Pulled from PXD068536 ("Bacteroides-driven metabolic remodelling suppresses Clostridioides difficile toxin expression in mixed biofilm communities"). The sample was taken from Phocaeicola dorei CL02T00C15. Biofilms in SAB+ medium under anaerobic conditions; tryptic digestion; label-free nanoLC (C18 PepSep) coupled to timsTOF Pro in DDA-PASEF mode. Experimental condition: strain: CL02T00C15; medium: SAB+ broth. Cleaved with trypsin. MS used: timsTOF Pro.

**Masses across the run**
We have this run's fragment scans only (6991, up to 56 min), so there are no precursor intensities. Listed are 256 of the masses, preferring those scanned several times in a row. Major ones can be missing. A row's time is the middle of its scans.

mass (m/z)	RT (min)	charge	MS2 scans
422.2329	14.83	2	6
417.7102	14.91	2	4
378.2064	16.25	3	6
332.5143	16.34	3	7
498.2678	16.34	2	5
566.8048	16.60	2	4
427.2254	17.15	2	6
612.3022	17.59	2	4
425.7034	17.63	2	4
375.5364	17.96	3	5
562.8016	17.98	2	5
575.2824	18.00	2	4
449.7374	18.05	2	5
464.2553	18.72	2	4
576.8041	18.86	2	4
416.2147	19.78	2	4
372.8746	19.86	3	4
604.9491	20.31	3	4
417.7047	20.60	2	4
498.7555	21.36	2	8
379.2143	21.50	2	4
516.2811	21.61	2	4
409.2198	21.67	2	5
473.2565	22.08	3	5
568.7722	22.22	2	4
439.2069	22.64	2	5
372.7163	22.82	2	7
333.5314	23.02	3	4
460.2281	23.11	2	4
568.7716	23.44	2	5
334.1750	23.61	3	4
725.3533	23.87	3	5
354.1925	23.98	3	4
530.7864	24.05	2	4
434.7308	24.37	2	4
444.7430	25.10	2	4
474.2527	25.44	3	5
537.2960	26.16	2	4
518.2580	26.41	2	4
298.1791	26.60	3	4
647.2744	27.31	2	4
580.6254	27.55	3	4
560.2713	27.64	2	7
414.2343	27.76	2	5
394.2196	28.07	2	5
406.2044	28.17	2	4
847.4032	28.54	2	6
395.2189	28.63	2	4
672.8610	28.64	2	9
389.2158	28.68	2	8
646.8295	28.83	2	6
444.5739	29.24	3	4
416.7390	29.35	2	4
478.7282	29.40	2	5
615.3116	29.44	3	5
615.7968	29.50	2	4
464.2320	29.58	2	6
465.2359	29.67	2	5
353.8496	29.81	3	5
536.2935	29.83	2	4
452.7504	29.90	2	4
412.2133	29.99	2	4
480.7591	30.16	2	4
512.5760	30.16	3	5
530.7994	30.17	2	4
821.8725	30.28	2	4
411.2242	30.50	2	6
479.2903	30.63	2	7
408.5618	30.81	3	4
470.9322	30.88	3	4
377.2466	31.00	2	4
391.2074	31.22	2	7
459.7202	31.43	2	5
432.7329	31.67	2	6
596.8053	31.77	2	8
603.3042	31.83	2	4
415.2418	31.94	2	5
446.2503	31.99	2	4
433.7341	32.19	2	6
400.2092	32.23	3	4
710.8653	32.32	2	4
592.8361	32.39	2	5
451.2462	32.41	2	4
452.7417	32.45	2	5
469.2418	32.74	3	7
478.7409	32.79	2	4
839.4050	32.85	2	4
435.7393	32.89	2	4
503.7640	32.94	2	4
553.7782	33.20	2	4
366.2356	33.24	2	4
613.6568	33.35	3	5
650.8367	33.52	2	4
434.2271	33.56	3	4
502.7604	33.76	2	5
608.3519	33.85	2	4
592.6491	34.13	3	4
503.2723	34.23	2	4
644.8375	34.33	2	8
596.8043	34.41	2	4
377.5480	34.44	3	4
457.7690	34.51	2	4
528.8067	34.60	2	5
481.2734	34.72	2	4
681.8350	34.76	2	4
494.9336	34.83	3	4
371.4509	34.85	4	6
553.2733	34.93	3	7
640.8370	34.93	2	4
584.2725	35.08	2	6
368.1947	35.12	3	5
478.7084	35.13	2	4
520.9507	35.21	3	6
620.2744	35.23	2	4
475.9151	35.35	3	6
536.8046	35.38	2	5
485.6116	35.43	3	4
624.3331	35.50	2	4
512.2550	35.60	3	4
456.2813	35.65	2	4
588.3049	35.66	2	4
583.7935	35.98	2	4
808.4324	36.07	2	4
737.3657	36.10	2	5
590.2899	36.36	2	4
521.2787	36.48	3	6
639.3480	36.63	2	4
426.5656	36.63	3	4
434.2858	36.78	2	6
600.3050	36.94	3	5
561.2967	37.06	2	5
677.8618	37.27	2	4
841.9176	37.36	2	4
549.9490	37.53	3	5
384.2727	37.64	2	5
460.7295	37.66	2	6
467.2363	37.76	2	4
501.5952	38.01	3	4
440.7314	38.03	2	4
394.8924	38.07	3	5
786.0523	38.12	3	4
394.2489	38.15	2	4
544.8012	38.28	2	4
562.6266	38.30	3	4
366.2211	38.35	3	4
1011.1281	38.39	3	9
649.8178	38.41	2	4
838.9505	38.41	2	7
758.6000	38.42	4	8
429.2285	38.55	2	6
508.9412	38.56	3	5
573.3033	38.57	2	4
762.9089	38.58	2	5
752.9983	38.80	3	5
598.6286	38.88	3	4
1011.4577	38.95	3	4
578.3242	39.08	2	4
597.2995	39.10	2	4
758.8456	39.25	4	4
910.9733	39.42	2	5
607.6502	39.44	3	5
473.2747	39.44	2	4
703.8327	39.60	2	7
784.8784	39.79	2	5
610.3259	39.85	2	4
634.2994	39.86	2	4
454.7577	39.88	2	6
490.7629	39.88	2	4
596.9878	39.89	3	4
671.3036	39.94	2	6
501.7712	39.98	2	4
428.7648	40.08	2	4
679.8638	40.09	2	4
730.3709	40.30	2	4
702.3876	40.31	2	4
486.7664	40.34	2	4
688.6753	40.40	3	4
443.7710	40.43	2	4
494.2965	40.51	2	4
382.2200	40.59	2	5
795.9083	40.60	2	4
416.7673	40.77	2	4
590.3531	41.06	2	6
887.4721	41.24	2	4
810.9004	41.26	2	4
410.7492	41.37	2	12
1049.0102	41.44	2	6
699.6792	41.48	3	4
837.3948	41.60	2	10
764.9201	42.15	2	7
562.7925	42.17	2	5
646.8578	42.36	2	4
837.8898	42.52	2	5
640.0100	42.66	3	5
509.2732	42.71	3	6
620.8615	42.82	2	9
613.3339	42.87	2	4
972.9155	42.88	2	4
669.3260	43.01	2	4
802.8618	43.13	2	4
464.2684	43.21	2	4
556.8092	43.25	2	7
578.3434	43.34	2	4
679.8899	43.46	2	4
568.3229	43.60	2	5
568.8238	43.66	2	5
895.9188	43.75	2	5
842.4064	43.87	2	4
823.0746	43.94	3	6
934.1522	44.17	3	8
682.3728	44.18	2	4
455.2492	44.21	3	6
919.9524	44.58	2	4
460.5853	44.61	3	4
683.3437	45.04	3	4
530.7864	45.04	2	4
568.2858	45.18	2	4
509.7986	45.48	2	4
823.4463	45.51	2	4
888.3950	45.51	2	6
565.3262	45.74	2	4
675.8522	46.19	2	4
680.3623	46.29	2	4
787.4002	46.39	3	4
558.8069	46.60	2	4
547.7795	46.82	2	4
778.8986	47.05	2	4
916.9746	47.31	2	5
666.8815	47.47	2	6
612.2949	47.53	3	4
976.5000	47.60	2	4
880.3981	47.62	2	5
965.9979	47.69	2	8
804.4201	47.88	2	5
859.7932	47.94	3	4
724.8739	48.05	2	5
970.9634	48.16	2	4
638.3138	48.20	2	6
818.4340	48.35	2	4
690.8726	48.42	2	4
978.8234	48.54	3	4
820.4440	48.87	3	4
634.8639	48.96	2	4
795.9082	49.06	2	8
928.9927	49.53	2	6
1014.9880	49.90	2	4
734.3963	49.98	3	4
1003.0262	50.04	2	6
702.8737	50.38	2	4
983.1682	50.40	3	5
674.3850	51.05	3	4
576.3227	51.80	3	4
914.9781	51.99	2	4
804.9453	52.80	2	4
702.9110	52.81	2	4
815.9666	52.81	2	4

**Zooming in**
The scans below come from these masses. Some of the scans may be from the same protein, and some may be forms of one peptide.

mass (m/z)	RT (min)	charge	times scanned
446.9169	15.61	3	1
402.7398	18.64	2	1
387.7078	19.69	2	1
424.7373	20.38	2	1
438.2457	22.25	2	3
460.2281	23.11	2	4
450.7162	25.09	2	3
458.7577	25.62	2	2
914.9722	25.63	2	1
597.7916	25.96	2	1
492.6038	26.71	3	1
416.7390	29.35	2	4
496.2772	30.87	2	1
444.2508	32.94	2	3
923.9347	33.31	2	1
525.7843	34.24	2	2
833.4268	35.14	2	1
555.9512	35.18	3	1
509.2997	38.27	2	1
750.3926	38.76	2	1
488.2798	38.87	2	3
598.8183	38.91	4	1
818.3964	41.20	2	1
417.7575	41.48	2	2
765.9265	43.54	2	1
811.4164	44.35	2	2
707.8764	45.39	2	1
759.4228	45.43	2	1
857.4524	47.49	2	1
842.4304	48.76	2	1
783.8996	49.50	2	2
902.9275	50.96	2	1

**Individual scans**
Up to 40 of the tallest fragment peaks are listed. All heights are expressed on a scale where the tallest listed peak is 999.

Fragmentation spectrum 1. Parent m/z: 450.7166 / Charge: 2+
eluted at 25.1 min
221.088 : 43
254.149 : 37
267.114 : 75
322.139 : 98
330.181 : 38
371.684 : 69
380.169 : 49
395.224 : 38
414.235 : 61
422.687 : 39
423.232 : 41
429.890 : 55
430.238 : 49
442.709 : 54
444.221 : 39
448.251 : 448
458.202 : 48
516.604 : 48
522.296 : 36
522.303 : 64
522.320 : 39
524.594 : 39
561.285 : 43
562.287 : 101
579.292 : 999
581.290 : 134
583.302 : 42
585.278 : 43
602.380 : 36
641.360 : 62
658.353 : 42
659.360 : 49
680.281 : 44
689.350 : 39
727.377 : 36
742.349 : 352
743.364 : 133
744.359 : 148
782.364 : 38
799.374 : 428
Rank 1: TGYMSSVR - 0.99
From: Pyrophosphate--fructose 6-phosphate 1-phosphotransferase (pfp, A0AB35C4Z3)
Identified fragments:
579.292  y5
448.251  y4
799.374  y7
742.349  y6
322.139  b3
371.684  y6²⁺
430.238  y4-H2O
561.285  y5-H2O

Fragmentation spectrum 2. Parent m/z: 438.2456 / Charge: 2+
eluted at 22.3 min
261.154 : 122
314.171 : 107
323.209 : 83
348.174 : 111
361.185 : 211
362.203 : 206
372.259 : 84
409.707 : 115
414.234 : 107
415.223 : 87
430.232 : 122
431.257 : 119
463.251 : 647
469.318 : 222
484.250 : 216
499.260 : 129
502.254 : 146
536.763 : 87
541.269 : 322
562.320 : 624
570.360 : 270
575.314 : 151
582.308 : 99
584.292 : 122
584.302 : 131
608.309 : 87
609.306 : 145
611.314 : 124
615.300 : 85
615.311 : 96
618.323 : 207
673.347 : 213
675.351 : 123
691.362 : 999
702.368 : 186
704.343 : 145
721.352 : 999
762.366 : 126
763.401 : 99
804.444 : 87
Rank 1: ALEVTTNK - 0.99
From: Serine protease (E1J06_08640, A0AAX2R3D8)
Identified fragments:
691.362  y6
463.251  y4
562.320  y5
673.347  y6-H2O
362.203  y3
261.154  y2
314.171  b3
804.444  y7

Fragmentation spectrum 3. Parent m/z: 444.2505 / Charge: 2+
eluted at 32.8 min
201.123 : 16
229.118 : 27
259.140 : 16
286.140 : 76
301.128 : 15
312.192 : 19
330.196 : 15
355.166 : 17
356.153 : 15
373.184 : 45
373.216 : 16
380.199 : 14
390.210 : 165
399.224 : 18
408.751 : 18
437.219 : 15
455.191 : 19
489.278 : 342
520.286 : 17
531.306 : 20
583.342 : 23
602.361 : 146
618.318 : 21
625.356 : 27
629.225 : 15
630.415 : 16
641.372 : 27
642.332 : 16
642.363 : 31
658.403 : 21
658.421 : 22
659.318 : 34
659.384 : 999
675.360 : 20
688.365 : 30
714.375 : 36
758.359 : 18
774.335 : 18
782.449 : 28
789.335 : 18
Rank 1: DLGLVNTR - 0.99
From: Class II fructose-1,6-bisphosphate aldolase (CE91St7_19430, A0A076IW67)
Identified fragments:
659.384  y6
489.278  y4
390.210  y3
602.361  y5
286.140  b3
373.184  y3-NH3
642.363  y6-NH3
229.118  b2
641.372  y6-H2O
399.224  b4
201.123  a2
259.140  y2-NH3
330.196  y6²⁺

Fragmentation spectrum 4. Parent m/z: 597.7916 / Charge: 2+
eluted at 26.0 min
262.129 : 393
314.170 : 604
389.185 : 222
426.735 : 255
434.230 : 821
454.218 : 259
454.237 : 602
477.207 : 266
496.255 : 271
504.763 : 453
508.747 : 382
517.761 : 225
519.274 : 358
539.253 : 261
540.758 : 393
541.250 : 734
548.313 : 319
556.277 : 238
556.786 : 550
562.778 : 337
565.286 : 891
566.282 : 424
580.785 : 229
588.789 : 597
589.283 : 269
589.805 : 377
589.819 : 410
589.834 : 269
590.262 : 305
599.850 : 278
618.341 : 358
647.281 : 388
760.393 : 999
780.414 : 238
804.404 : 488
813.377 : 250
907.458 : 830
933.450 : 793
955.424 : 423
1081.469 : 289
Rank 1: LM(ox)EGEAITEGK with an M+1 precursor - 0.80
From: NigD-like C-terminal beta sandwich domain-containing protein (CE91St7_28160, A0A076IR86), if the peptide is right
Identified fragments:
565.286  parent-CH4SO²⁺
434.230  y4
933.450  y9
804.404  y8
647.281  b6
618.341  y6

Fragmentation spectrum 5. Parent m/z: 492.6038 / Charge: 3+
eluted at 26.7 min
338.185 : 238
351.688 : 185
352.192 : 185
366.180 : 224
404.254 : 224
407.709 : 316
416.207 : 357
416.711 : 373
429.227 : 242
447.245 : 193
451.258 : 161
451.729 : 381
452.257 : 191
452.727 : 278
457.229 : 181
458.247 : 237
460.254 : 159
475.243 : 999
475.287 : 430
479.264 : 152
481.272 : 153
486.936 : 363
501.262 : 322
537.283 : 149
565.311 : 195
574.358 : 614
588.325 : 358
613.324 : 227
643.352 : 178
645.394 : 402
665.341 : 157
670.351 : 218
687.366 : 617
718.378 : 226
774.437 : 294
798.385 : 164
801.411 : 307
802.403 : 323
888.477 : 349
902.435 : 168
Rank 1: HISHINEAVASGIK - 0.99
From: RagB/SusD family nutrient uptake outer membrane protein (DWW04_08325, A0A412ZGR7)
Identified fragments:
475.243  b4
574.358  y6
475.287  y5
645.394  y7
451.729  b8²⁺
416.711  b7²⁺ isotope
486.936  parent-NH3³⁺
588.325  b5
416.207  b7²⁺
888.477  y9
501.262  b9²⁺
774.437  y8
338.185  b3
613.324  y12²⁺
404.254  y4
447.245  a4
351.688  b6²⁺
457.229  b4-H2O
902.435  b8
665.341  b13²⁺

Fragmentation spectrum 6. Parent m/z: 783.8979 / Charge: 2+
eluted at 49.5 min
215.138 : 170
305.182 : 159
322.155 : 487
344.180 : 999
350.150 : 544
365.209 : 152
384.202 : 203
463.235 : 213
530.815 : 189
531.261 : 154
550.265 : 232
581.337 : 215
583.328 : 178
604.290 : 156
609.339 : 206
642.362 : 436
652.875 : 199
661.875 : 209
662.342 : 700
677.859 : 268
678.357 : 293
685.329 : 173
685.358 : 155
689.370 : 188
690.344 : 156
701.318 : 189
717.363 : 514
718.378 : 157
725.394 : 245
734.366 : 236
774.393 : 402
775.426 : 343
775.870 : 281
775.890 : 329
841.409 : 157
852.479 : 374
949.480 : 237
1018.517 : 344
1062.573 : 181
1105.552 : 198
Rank 1: not identified

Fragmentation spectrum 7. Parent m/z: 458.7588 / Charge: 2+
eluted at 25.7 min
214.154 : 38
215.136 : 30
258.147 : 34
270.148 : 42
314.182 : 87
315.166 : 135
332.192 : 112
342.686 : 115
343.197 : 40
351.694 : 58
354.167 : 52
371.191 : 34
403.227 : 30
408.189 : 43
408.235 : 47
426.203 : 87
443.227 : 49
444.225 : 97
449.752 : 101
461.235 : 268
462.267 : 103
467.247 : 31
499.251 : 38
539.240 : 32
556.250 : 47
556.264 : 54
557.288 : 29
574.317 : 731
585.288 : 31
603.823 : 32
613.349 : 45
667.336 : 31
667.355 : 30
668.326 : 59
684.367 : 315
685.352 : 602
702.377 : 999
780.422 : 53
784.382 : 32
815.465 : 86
Rank 1: TLQLEQGK - 0.99
From: Pyrophosphate--fructose 6-phosphate 1-phosphotransferase (pfp, A0AB35C4Z3)
Identified fragments:
702.377  y6
574.317  y5
685.352  y6-NH3
684.367  y6-H2O
461.235  y4
315.166  y3-NH3
342.686  y6-H2O²⁺
332.192  y3
449.752  parent-H2O²⁺
314.182  y3-H2O
815.465  y7
351.694  y6²⁺
443.227  y4-H2O
408.235  y7²⁺
343.197  b3
499.251  internal QLEQ
371.191  internal QLE
215.136  b2
557.288  y5-NH3

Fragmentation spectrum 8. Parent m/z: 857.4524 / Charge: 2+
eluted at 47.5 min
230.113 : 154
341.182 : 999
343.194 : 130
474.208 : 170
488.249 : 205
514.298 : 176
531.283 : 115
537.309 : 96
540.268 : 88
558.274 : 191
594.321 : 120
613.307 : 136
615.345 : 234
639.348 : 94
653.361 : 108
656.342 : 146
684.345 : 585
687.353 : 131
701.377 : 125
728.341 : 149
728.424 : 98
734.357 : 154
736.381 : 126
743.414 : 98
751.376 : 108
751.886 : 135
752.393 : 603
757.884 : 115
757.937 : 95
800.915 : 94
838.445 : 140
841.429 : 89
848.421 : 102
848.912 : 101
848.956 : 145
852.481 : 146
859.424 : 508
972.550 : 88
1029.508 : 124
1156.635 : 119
Rank 1: IVEESPSPFLTPELR - 0.99
From: Acetyl-CoA carboxylase biotin carboxylase subunit (accC, A0AA95HJ21)
Identified fragments:
615.345  y5
558.274  b5
514.298  y4
1156.635  y10
751.376  y13²⁺
728.424  y6
800.915  y14²⁺
540.268  b5-H2O
972.550  y8

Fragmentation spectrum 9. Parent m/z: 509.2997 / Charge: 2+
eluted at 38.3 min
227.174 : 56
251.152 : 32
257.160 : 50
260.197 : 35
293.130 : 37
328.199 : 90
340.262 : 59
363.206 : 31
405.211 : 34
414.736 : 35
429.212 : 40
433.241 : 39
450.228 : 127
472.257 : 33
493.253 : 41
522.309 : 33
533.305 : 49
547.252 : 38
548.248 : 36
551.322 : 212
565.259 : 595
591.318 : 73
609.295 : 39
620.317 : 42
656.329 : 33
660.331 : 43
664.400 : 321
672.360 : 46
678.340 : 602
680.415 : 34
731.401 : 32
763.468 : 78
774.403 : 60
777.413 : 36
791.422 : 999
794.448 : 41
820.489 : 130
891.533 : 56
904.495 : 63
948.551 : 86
Rank 1: LILIDSTSR - 0.99
From: Glucosamine-6-phosphate deaminase (CE91St7_45280, A0AA37KRK6)
Identified fragments:
791.422  y7
678.340  y6
565.259  y5
450.228  y4
904.495  y8
774.403  y7-NH3
340.262  b3
227.174  b2
660.331  y6-H2O
547.252  y5-H2O
Probably co-isolated: AGAGVLYQLK/2 at m/z 510.30, with y2 260.197, y5 664.400, y6 763.468, y7 820.489, y9 948.551

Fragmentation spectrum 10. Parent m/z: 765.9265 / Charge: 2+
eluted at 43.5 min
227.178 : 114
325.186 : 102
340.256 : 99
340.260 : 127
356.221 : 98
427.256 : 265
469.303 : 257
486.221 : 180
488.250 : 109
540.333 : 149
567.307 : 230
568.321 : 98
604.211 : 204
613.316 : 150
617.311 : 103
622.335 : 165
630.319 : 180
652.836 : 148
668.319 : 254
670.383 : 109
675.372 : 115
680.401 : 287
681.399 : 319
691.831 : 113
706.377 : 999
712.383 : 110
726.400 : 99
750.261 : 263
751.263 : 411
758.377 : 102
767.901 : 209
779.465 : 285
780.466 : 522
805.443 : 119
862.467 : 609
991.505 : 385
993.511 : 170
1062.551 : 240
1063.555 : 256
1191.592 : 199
Rank 1: IIIEAEGVPYEVAK - 0.99
From: Large ribosomal subunit protein uL16 (rplP, A0A076IUG6)
Identified fragments:
706.377  y6
862.467  y8
991.505  y9
427.256  internal IIEA
469.303  b4
1063.555  y10 isotope
1062.551  y10
1191.592  y11
540.333  b5
652.836  y12²⁺
340.260  b3
805.443  y7
227.178  b2
726.400  b7
356.221  internal IIE

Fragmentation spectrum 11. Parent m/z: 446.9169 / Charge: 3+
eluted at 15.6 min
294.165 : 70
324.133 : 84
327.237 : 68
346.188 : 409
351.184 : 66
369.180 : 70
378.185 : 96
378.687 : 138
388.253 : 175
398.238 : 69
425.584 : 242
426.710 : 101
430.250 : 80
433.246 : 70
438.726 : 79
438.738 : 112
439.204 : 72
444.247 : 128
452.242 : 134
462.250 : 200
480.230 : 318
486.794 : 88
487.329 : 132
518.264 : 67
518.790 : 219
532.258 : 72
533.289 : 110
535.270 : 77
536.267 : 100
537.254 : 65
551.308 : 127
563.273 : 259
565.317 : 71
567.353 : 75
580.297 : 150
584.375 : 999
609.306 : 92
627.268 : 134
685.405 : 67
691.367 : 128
Rank 1: RHGEM(ox)KPVIQK - 0.99
From: Pyrophosphate--fructose 6-phosphate 1-phosphotransferase (pfp, A0AB35C4Z3)
Identified fragments:
584.375  y5
480.230  b4
425.584  parent-CH4SO³⁺
388.253  y3
627.268  b5
487.329  y4
691.367  b6-CH4SO
426.710  b7²⁺
378.185  b6²⁺
430.250  y7²⁺
567.353  y5-NH3
294.165  b2
369.180  b6-H2O²⁺
351.184  b3

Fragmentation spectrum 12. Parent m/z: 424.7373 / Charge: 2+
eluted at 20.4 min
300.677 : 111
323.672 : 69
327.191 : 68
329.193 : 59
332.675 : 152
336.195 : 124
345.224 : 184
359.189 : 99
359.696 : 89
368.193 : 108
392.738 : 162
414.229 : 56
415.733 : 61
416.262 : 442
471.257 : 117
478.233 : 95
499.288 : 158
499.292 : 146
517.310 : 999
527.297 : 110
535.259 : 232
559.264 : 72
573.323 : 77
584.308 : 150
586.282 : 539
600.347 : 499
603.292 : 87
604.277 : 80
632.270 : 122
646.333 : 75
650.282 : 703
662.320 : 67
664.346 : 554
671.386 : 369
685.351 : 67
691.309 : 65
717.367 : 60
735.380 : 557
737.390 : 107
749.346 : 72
Rank 1: LAM(ox)TAAVR - 0.99
From: Class II fructose-1,6-bisphosphate aldolase (CE91St7_19430, A0A076IW67)
Identified fragments:
517.310  y5
735.380  y7
664.346  y6
600.347  y6-CH4SO
416.262  y4
671.386  y7-CH4SO
345.224  y3
392.738  parent-CH4SO²⁺
332.675  y6²⁺
499.292  y5-H2O
336.195  y7-CH4SO²⁺
300.677  y6-CH4SO²⁺
368.193  y7²⁺
359.189  y7-H2O²⁺
646.333  y6-H2O
323.672  y6-H2O²⁺
415.733  parent-H2O²⁺
717.367  y7-H2O

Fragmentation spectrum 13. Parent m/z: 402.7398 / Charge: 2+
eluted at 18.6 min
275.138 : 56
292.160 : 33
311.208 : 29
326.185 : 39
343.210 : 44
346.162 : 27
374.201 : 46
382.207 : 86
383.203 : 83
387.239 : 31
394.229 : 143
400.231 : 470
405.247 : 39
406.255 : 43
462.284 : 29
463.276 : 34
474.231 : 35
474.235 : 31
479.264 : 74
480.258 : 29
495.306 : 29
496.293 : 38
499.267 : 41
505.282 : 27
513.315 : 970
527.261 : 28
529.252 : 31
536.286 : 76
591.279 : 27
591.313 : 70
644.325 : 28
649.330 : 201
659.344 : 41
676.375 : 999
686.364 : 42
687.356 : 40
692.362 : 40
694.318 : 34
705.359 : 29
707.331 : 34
Rank 1: KYLGPAR - 0.99
From: Class II fructose-1,6-bisphosphate aldolase (CE91St7_19430, A0A076IW67)
Identified fragments:
676.375  y6
513.315  y5
400.231  y4
394.229  parent-NH3²⁺
383.203  y4-NH3
275.138  b2-NH3
343.210  y3
659.344  y6-NH3
326.185  y3-NH3
405.247  b3
496.293  y5-NH3
292.160  b2
387.239  b3-H2O

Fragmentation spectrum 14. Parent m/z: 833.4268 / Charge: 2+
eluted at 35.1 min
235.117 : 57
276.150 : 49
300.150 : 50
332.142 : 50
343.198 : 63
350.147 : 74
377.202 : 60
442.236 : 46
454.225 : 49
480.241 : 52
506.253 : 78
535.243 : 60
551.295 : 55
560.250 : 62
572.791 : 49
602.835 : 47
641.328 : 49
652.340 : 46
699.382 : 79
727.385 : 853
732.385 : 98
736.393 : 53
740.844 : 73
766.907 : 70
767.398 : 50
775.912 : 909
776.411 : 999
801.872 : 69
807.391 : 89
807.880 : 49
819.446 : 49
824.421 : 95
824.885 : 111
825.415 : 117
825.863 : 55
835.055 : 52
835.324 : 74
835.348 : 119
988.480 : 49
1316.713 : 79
Rank 1: DPHGNVQVSLIETEK - 0.90
From: Pyrophosphate--fructose 6-phosphate 1-phosphotransferase (pfp, A0AB35C4Z3)
Identified fragments:
776.411  y14²⁺ isotope
775.912  y14²⁺
727.385  y13²⁺
824.421  parent-H2O²⁺
1316.713  y12
506.253  y4
350.147  b3
766.907  y14-H2O²⁺
377.202  y3
235.117  internal PH
767.398  y14-NH3²⁺
819.446  y7

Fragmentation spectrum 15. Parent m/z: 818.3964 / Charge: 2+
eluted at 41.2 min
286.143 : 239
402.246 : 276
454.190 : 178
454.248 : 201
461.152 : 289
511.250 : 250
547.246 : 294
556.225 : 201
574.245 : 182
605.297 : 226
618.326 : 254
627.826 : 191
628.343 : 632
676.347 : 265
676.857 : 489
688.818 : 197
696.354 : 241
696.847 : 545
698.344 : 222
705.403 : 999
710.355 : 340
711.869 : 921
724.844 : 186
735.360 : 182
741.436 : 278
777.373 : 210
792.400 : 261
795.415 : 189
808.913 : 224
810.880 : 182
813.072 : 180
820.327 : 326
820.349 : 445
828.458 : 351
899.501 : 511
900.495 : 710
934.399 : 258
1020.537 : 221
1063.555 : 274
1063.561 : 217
Rank 1: EN(deam)SEIYASLPEGVAR - 0.95
From: Pyrophosphate--fructose 6-phosphate 1-phosphotransferase (pfp, A0AB35C4Z3)
Identified fragments:
628.343  y6
899.501  y9
828.458  y8
461.152  b4
741.436  y7
402.246  y4
696.354  y13²⁺
556.225  b5-H2O
574.245  b5

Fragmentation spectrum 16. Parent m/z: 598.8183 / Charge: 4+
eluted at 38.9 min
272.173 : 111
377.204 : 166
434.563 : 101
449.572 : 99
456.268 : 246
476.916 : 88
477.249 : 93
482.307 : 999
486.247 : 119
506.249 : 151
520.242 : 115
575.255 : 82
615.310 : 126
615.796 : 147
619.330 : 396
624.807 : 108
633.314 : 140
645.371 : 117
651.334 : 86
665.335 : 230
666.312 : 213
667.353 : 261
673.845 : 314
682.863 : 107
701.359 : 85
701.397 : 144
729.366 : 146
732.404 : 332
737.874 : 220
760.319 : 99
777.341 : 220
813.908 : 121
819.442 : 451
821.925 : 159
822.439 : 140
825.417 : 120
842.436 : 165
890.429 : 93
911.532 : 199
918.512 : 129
Against scan 14, this peptide measures about 726.41 Da heavier. Shared peaks include that scan's y3, y4 and y7.
Rank 1: QLTLDRDPHGNVQVSLIETEK - 0.90
From: Pyrophosphate--fructose 6-phosphate 1-phosphotransferase (pfp, A0AB35C4Z3)
Identified fragments:
819.442  y7
619.330  y5
732.404  y6
673.845  b12²⁺
665.335  b12-NH3²⁺
737.874  b13²⁺
377.204  y3
842.436  b7
821.925  b15-H2O²⁺
506.249  y4
615.796  b11-NH3²⁺
729.366  b13-NH3²⁺
633.314  internal PHGNVQ
918.512  y8
615.310  b11-H2O²⁺
825.417  b7-NH3
449.572  b12³⁺
Probably co-isolated: KEFDEQLGDSYPIPR/3 at m/z 598.63, with y2 272.173, y4 482.307, b4 520.242, y5 645.371, b6 777.341, b7 890.429

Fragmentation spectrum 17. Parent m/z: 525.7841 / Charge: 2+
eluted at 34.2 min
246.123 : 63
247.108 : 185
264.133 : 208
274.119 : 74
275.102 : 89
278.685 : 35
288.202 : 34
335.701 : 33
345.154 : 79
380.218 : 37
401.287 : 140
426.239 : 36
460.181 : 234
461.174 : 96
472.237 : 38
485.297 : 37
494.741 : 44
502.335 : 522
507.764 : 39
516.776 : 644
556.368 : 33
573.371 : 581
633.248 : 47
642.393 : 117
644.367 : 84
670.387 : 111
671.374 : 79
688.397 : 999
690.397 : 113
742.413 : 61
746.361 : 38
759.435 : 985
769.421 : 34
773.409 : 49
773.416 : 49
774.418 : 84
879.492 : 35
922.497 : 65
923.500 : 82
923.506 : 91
Rank 1: QYAN(deam)ATLLR - 0.99
From: Class II fructose-1,6-bisphosphate aldolase (CE91St7_19430, A0A076IW67)
Identified fragments:
688.397  y6
759.435  y7
516.776  parent-H2O²⁺
573.371  y5
502.335  y4
460.181  b4-H2O
264.133  a2
401.287  y3
670.387  y6-H2O
275.102  b2-NH3
671.374  y6-NH3
345.154  b3-H2O
274.119  b2-H2O
922.497  y8
742.413  y7-NH3
633.248  b6-NH3
380.218  y7²⁺
288.202  y2
335.701  y6-H2O²⁺

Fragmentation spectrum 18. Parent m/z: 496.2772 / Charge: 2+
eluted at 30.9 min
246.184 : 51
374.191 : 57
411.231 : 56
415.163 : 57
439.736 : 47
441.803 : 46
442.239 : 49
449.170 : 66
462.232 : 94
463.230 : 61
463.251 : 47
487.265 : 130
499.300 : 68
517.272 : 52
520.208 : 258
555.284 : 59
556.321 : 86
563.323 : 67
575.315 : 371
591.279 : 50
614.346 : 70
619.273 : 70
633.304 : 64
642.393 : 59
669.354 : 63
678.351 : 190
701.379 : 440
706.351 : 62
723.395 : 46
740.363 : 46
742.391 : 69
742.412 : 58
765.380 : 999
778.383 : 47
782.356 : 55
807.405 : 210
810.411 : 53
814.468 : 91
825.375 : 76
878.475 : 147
Rank 1: LLSDM(ox)VAVK - 0.98
From: Pyrophosphate--fructose 6-phosphate 1-phosphotransferase (pfp, A0AB35C4Z3)
Identified fragments:
765.380  y7
701.379  y7-CH4SO
678.351  y6
878.475  y8
487.265  parent-H2O²⁺
814.468  y8-CH4SO
563.323  y5
449.170  internal SDM(ox)V
374.191  y7-H2O²⁺
411.231  b4-H2O
246.184  y2
439.736  y8²⁺

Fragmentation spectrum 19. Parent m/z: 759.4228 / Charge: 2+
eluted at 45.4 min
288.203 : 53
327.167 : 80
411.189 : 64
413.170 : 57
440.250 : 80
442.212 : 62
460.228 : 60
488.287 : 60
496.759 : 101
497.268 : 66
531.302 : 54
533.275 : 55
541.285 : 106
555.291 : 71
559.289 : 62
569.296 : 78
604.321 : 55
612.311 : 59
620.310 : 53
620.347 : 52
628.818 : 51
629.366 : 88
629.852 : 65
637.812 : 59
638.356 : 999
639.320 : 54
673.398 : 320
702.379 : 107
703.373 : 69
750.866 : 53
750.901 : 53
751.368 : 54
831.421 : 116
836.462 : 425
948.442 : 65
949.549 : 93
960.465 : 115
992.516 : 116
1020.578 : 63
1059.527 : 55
Rank 1: EIPASALYGVQTLR - 0.90
From: Aspartate ammonia-lyase (E1J06_13575, A0AAX2R6A5)
Identified fragments:
638.356  y12²⁺
836.462  y7
673.398  y6
949.549  y8
327.167  internal PASA
440.250  internal PASAL
569.296  b6
1020.578  y9
288.203  y2
750.901  parent-NH3²⁺

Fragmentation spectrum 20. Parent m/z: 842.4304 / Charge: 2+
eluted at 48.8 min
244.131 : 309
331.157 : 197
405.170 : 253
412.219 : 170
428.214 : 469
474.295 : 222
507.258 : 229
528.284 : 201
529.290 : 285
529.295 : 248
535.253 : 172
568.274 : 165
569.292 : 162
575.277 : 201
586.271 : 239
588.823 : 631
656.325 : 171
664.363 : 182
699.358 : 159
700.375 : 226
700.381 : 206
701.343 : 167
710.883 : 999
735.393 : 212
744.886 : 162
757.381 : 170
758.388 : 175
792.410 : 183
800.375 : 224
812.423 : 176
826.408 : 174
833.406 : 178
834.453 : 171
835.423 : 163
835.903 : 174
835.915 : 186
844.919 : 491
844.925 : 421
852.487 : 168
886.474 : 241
Rank 1: AVNYSGAGTIEFLVDK - 0.60
From: Acetyl-CoA carboxylase biotin carboxylase subunit (accC, A0AA95HJ21), if the peptide is right
Identified fragments:
244.131  y2-H2O
507.258  a5
474.295  y4
535.253  b5
757.381  y14²⁺

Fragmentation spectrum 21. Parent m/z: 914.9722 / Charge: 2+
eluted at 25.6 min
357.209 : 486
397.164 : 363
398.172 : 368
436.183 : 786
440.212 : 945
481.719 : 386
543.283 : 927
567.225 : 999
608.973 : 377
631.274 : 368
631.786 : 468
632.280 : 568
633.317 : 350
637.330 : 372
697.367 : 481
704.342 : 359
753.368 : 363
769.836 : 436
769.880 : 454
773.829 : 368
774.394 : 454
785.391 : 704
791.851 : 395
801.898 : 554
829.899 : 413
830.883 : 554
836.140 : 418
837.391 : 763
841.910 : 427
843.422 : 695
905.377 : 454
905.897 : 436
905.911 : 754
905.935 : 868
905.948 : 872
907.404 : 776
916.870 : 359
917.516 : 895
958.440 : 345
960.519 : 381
Rank 1: VKEGEPTQSVADQEAIK - 0.90
From: Pyrophosphate--fructose 6-phosphate 1-phosphotransferase (pfp, A0AB35C4Z3)
Identified fragments:
543.283  b5
905.948  parent-H2O²⁺
357.209  b3
774.394  y7
841.910  b16²⁺
960.519  y9

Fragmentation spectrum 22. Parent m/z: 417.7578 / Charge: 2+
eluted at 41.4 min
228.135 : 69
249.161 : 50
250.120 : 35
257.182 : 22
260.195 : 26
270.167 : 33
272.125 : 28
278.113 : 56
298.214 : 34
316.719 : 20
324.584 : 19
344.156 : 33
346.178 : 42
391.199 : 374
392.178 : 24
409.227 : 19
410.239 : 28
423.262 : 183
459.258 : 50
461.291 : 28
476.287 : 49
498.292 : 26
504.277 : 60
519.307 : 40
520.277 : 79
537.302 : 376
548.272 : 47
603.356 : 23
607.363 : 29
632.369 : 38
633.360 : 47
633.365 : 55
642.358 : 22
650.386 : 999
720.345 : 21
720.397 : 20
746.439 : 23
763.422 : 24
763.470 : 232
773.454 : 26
Rank 1: ALLNYLK - 0.99
From: Small ribosomal subunit protein uS15 (rpsO, A0A076IW12)
Identified fragments:
650.386  y5
537.302  y4
391.199  internal LNY
763.470  y6
423.262  y3
520.277  y4-NH3
228.135  internal LN
504.277  internal LLNY
278.113  internal NY
633.360  y5-NH3
250.120  internal NY-CO
298.214  b3
260.195  y2
746.439  y6-NH3

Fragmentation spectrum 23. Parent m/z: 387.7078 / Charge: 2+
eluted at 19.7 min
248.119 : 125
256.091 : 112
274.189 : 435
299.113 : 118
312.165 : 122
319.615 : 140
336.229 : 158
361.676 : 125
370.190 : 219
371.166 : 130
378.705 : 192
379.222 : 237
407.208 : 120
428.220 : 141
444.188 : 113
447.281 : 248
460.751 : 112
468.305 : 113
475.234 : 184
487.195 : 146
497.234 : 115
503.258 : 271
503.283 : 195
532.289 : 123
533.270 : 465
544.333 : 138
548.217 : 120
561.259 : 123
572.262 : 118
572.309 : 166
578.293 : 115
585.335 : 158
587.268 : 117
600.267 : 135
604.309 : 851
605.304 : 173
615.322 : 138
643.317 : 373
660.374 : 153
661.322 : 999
Rank 1: LGTNDVR - 0.80
From: RagB/SusD family nutrient uptake outer membrane protein (DWW04_08325, A0A412ZGR7), if the peptide is right
Identified fragments:
661.322  y6
604.309  y5
274.189  y2
643.317  y6-H2O
503.258  y4
378.705  parent-H2O²⁺
587.268  y5-NH3

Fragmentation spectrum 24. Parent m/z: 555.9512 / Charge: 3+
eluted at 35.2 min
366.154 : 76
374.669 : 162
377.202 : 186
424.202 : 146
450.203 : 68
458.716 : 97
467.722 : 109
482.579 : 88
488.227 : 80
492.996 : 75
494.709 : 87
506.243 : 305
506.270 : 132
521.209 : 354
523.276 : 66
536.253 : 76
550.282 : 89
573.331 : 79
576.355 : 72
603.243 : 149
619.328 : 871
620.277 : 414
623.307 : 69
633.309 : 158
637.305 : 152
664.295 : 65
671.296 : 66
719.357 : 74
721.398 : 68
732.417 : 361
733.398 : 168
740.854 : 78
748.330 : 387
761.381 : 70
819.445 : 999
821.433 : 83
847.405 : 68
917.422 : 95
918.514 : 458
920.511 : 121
The same neutral mass as scan 14, at another charge and at about the same time. Recurring here: that scan's y3, y4 and y7.
Rank 1: DPHGNVQVSLIETEK - 0.99
From: Pyrophosphate--fructose 6-phosphate 1-phosphotransferase (pfp, A0AB35C4Z3)
Identified fragments:
819.445  y7
619.328  y5
918.514  y8
620.277  b6
748.330  b7
732.417  y6
521.209  b5
506.243  y4
377.202  y3
374.669  b7²⁺
633.309  internal PHGNVQ
603.243  b6-NH3
424.202  b8²⁺
467.722  b9²⁺
458.716  b9-H2O²⁺
550.282  parent-NH3³⁺
488.227  y4-H2O
366.154  b7-NH3²⁺
847.405  b8

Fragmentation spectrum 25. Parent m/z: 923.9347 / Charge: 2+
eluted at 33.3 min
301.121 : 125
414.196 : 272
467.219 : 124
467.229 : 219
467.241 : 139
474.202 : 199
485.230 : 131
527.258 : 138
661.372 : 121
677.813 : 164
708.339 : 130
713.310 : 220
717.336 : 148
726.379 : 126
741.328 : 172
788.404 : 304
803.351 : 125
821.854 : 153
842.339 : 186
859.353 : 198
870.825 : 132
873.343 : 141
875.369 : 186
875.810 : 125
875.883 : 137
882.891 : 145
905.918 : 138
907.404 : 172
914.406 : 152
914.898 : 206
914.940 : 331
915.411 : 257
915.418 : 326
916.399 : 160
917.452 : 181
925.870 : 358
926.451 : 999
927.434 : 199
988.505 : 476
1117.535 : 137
Rank 1: EGNIAMNEPGSSLSSPTR - 0.60
From: Glucosamine-6-phosphate deaminase (CE91St7_45280, A0AA37KRK6), if the peptide is right
Identified fragments:
988.505  y10
914.940  parent-H2O²⁺
915.418  parent-NH3²⁺
414.196  b4
467.229  b5-H2O
859.353  b8
842.339  b8-NH3
717.336  y14²⁺
1117.535  y11
485.230  b5
708.339  y14-H2O²⁺

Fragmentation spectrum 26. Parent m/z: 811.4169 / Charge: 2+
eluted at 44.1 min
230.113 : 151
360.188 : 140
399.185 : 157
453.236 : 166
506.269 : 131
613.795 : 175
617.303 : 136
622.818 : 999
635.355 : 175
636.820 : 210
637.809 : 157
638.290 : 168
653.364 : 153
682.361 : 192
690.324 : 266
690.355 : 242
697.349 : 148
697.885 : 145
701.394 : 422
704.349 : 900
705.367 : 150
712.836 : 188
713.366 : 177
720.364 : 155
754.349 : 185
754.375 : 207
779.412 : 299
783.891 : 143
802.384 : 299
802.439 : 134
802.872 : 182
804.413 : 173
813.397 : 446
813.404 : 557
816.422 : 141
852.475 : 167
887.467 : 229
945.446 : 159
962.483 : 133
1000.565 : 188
Rank 1: no confident match

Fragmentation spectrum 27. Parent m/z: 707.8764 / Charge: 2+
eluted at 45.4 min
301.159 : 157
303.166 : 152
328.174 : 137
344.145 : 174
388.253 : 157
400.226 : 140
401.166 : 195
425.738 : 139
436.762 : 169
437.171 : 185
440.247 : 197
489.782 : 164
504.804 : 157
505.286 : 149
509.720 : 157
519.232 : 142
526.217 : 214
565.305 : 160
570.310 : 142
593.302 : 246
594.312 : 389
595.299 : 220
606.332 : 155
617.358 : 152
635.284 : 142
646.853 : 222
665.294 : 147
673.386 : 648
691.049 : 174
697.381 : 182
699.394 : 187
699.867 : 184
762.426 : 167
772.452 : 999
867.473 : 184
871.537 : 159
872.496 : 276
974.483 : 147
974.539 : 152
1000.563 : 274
Rank 1: ELGDEVVDGLIQK - 0.90
From: Serine protease (E1J06_08640, A0AAX2R3D8)
Identified fragments:
772.452  y7
673.386  y6
1000.563  y9
526.217  b5-H2O
401.166  internal GDEV
344.145  internal DEV
388.253  y3

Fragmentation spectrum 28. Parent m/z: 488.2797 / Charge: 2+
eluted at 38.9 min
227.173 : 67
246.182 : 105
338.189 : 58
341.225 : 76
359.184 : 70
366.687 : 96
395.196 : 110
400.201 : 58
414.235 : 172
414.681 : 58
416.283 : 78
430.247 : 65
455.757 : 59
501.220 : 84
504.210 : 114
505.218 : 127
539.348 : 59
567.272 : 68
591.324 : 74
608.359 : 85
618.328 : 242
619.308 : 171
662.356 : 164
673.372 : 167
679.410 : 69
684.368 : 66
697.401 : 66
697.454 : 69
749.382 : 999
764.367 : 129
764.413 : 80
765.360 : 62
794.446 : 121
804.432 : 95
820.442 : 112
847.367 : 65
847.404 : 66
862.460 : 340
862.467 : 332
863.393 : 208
Against scan 18, this peptide measures about 16.00 Da lighter. Recurring here: scan 18's y2. Moved by the same mass: scan 18's y6 to 662.356, y7 to 749.382, y8 to 862.467.
Rank 1: LLSDMVAVK - 0.99
From: Pyrophosphate--fructose 6-phosphate 1-phosphotransferase (pfp, A0AB35C4Z3)
Identified fragments:
749.382  y7
862.467  y8
662.356  y6
246.182  y2
366.687  y7-NH3²⁺
416.283  y4
227.173  b2

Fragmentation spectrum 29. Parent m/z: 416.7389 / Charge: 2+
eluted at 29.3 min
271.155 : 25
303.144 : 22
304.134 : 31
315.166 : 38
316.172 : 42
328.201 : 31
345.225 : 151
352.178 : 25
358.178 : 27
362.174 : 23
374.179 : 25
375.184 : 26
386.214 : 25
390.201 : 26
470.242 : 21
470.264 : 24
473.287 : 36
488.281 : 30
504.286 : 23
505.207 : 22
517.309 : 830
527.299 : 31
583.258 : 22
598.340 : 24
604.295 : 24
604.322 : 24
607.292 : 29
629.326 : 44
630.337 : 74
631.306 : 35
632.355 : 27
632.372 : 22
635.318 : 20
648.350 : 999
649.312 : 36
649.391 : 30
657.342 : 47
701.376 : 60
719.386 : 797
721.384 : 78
Compared with scan 12, the neutral mass is about 16.00 Da lighter. The peaks in common include scan 12's y3 and y5. Moved by the same mass: scan 12's y6 to 648.350, y7 to 719.386.
Rank 1: LAMTAAVR - 0.99
From: Class II fructose-1,6-bisphosphate aldolase (CE91St7_19430, A0A076IW67)
Identified fragments:
648.350  y6
517.309  y5
719.386  y7
345.225  y3
630.337  y6-H2O
701.376  y7-H2O
316.172  b3
304.134  internal AMT
328.201  y3-NH3
470.242  b5-H2O

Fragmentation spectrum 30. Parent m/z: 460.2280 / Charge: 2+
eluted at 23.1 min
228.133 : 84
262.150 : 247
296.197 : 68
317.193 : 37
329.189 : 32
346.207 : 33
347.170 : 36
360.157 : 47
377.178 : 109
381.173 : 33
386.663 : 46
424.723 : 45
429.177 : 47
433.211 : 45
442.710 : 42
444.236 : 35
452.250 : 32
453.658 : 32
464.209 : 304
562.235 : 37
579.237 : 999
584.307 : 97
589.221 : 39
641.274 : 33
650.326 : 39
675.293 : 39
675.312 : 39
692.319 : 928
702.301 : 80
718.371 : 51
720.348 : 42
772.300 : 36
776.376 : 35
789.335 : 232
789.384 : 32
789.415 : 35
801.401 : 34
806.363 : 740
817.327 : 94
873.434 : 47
Rank 1: INIDSDSR - 0.99
From: Class II fructose-1,6-bisphosphate aldolase (CE91St7_19430, A0A076IW67)
Identified fragments:
579.237  y5
692.319  y6
806.363  y7
464.209  y4
262.150  y2
789.335  y7-NH3
377.178  y3
228.133  b2
675.293  y6-NH3
641.274  b6-NH3

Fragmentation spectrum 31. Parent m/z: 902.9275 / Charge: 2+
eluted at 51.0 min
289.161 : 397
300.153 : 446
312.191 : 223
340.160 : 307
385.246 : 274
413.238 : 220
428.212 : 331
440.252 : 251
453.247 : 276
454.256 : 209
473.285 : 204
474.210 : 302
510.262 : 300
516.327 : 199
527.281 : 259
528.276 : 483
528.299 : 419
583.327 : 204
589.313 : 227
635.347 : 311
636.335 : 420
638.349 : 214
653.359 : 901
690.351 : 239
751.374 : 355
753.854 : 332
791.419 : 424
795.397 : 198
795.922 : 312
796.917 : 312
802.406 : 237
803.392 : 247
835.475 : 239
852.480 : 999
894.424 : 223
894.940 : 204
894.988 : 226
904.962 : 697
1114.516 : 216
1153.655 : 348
Rank 1: EAVIDYDTFYDAIGGR - 0.90
From: Serine protease (E1J06_08640, A0AAX2R3D8)
Identified fragments:
528.276  b5
300.153  b3
289.161  y3
751.374  y7
510.262  b5-H2O
385.246  a4
894.424  parent-NH3²⁺
413.238  b4
1114.516  y10
473.285  y5

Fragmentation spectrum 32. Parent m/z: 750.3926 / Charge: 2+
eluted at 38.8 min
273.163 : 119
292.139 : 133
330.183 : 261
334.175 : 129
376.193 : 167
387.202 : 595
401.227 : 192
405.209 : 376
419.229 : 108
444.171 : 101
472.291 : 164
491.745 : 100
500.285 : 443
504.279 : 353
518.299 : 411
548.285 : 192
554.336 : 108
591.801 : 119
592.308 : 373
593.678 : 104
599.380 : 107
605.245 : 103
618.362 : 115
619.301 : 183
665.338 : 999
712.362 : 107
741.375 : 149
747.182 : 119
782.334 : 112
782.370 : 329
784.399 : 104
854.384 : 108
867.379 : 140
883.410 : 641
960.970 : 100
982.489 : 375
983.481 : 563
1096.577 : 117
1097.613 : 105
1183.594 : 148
Rank 1: AVFSIVTYDKDNK - 0.99
From: Serine protease (E1J06_08640, A0AAX2R3D8)
Identified fragments:
665.338  y11²⁺
883.410  y7
387.202  b4-H2O
500.285  b5-H2O
518.299  b5
405.209  b4
982.489  y8
504.279  y4
782.370  y6
548.285  y9²⁺
619.301  y5
741.375  parent-H2O²⁺
334.175  internal VFS
591.801  y10²⁺
491.745  y8²⁺

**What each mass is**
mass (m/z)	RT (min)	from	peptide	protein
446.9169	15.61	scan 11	RHGEM(ox)KPVIQK	pfp
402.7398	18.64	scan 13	KYLGPAR	Class II fructose-1,6-bisphosphate aldolase (A0A076IW67)
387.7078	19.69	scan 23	LGTNDVR (uncertain)	RagB/SusD family nutrient uptake outer membrane protein (A0A412ZGR7), if the peptide is right
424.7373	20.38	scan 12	LAM(ox)TAAVR	Class II fructose-1,6-bisphosphate aldolase (A0A076IW67)
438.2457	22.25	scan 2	ALEVTTNK	Serine protease (A0AAX2R3D8)
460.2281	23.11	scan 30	INIDSDSR	Class II fructose-1,6-bisphosphate aldolase (A0A076IW67)
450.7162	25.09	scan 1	TGYMSSVR	pfp
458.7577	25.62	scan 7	TLQLEQGK	pfp
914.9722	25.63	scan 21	VKEGEPTQSVADQEAIK	pfp
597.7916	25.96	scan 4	LM(ox)EGEAITEGK with an M+1 precursor (uncertain)	NigD-like C-terminal beta sandwich domain-containing protein (A0A076IR86), if the peptide is right
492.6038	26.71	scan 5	HISHINEAVASGIK	RagB/SusD family nutrient uptake outer membrane protein (A0A412ZGR7)
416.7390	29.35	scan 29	LAMTAAVR	Class II fructose-1,6-bisphosphate aldolase (A0A076IW67)
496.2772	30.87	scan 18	LLSDM(ox)VAVK	pfp
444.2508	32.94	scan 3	DLGLVNTR	Class II fructose-1,6-bisphosphate aldolase (A0A076IW67)
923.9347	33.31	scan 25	EGNIAMNEPGSSLSSPTR (uncertain)	Glucosamine-6-phosphate deaminase (A0AA37KRK6), if the peptide is right
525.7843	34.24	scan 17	QYAN(deam)ATLLR	Class II fructose-1,6-bisphosphate aldolase (A0A076IW67)
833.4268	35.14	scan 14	DPHGNVQVSLIETEK	pfp
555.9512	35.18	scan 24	DPHGNVQVSLIETEK	pfp
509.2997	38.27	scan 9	LILIDSTSR	Glucosamine-6-phosphate deaminase (A0AA37KRK6)
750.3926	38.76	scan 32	AVFSIVTYDKDNK	Serine protease (A0AAX2R3D8)
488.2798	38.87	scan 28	LLSDMVAVK	pfp
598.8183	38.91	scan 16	QLTLDRDPHGNVQVSLIETEK	pfp
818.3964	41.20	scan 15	EN(deam)SEIYASLPEGVAR	pfp
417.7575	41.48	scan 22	ALLNYLK	rpsO
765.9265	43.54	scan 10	IIIEAEGVPYEVAK	rplP
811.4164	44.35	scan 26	unlabelled	-
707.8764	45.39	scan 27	ELGDEVVDGLIQK	Serine protease (A0AAX2R3D8)
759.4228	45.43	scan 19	EIPASALYGVQTLR	Aspartate ammonia-lyase (A0AAX2R6A5)
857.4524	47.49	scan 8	IVEESPSPFLTPELR	accC
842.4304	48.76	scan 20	AVNYSGAGTIEFLVDK (uncertain)	accC, if the peptide is right
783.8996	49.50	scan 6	unlabelled	-
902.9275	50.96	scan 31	EAVIDYDTFYDAIGGR	Serine protease (A0AAX2R3D8)

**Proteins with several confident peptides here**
- Scans 1, 7, 11, 14, 15, 16, 18, 21, 24 and 28: 8 peptides of Pyrophosphate--fructose 6-phosphate 1-phosphotransferase (pfp, A0AB35C4Z3). These scans cover residues 27-43, 353-397, 451-458, 483-493 and 540-547 of its 547 residues.
- Scans 2, 27, 31 and 32: 4 peptides of Serine protease (E1J06_08640, A0AAX2R3D8). These scans cover residues 32-44, 291-298, 437-452 and 551-563 of its 566 residues.
- Scans 3, 12, 13, 17, 29 and 30: 5 peptides of Class II fructose-1,6-bisphosphate aldolase (CE91St7_19430, A0A076IW67). These scans cover residues 6-13, 61-69, 276-291 and 305-311 of its 334 residues.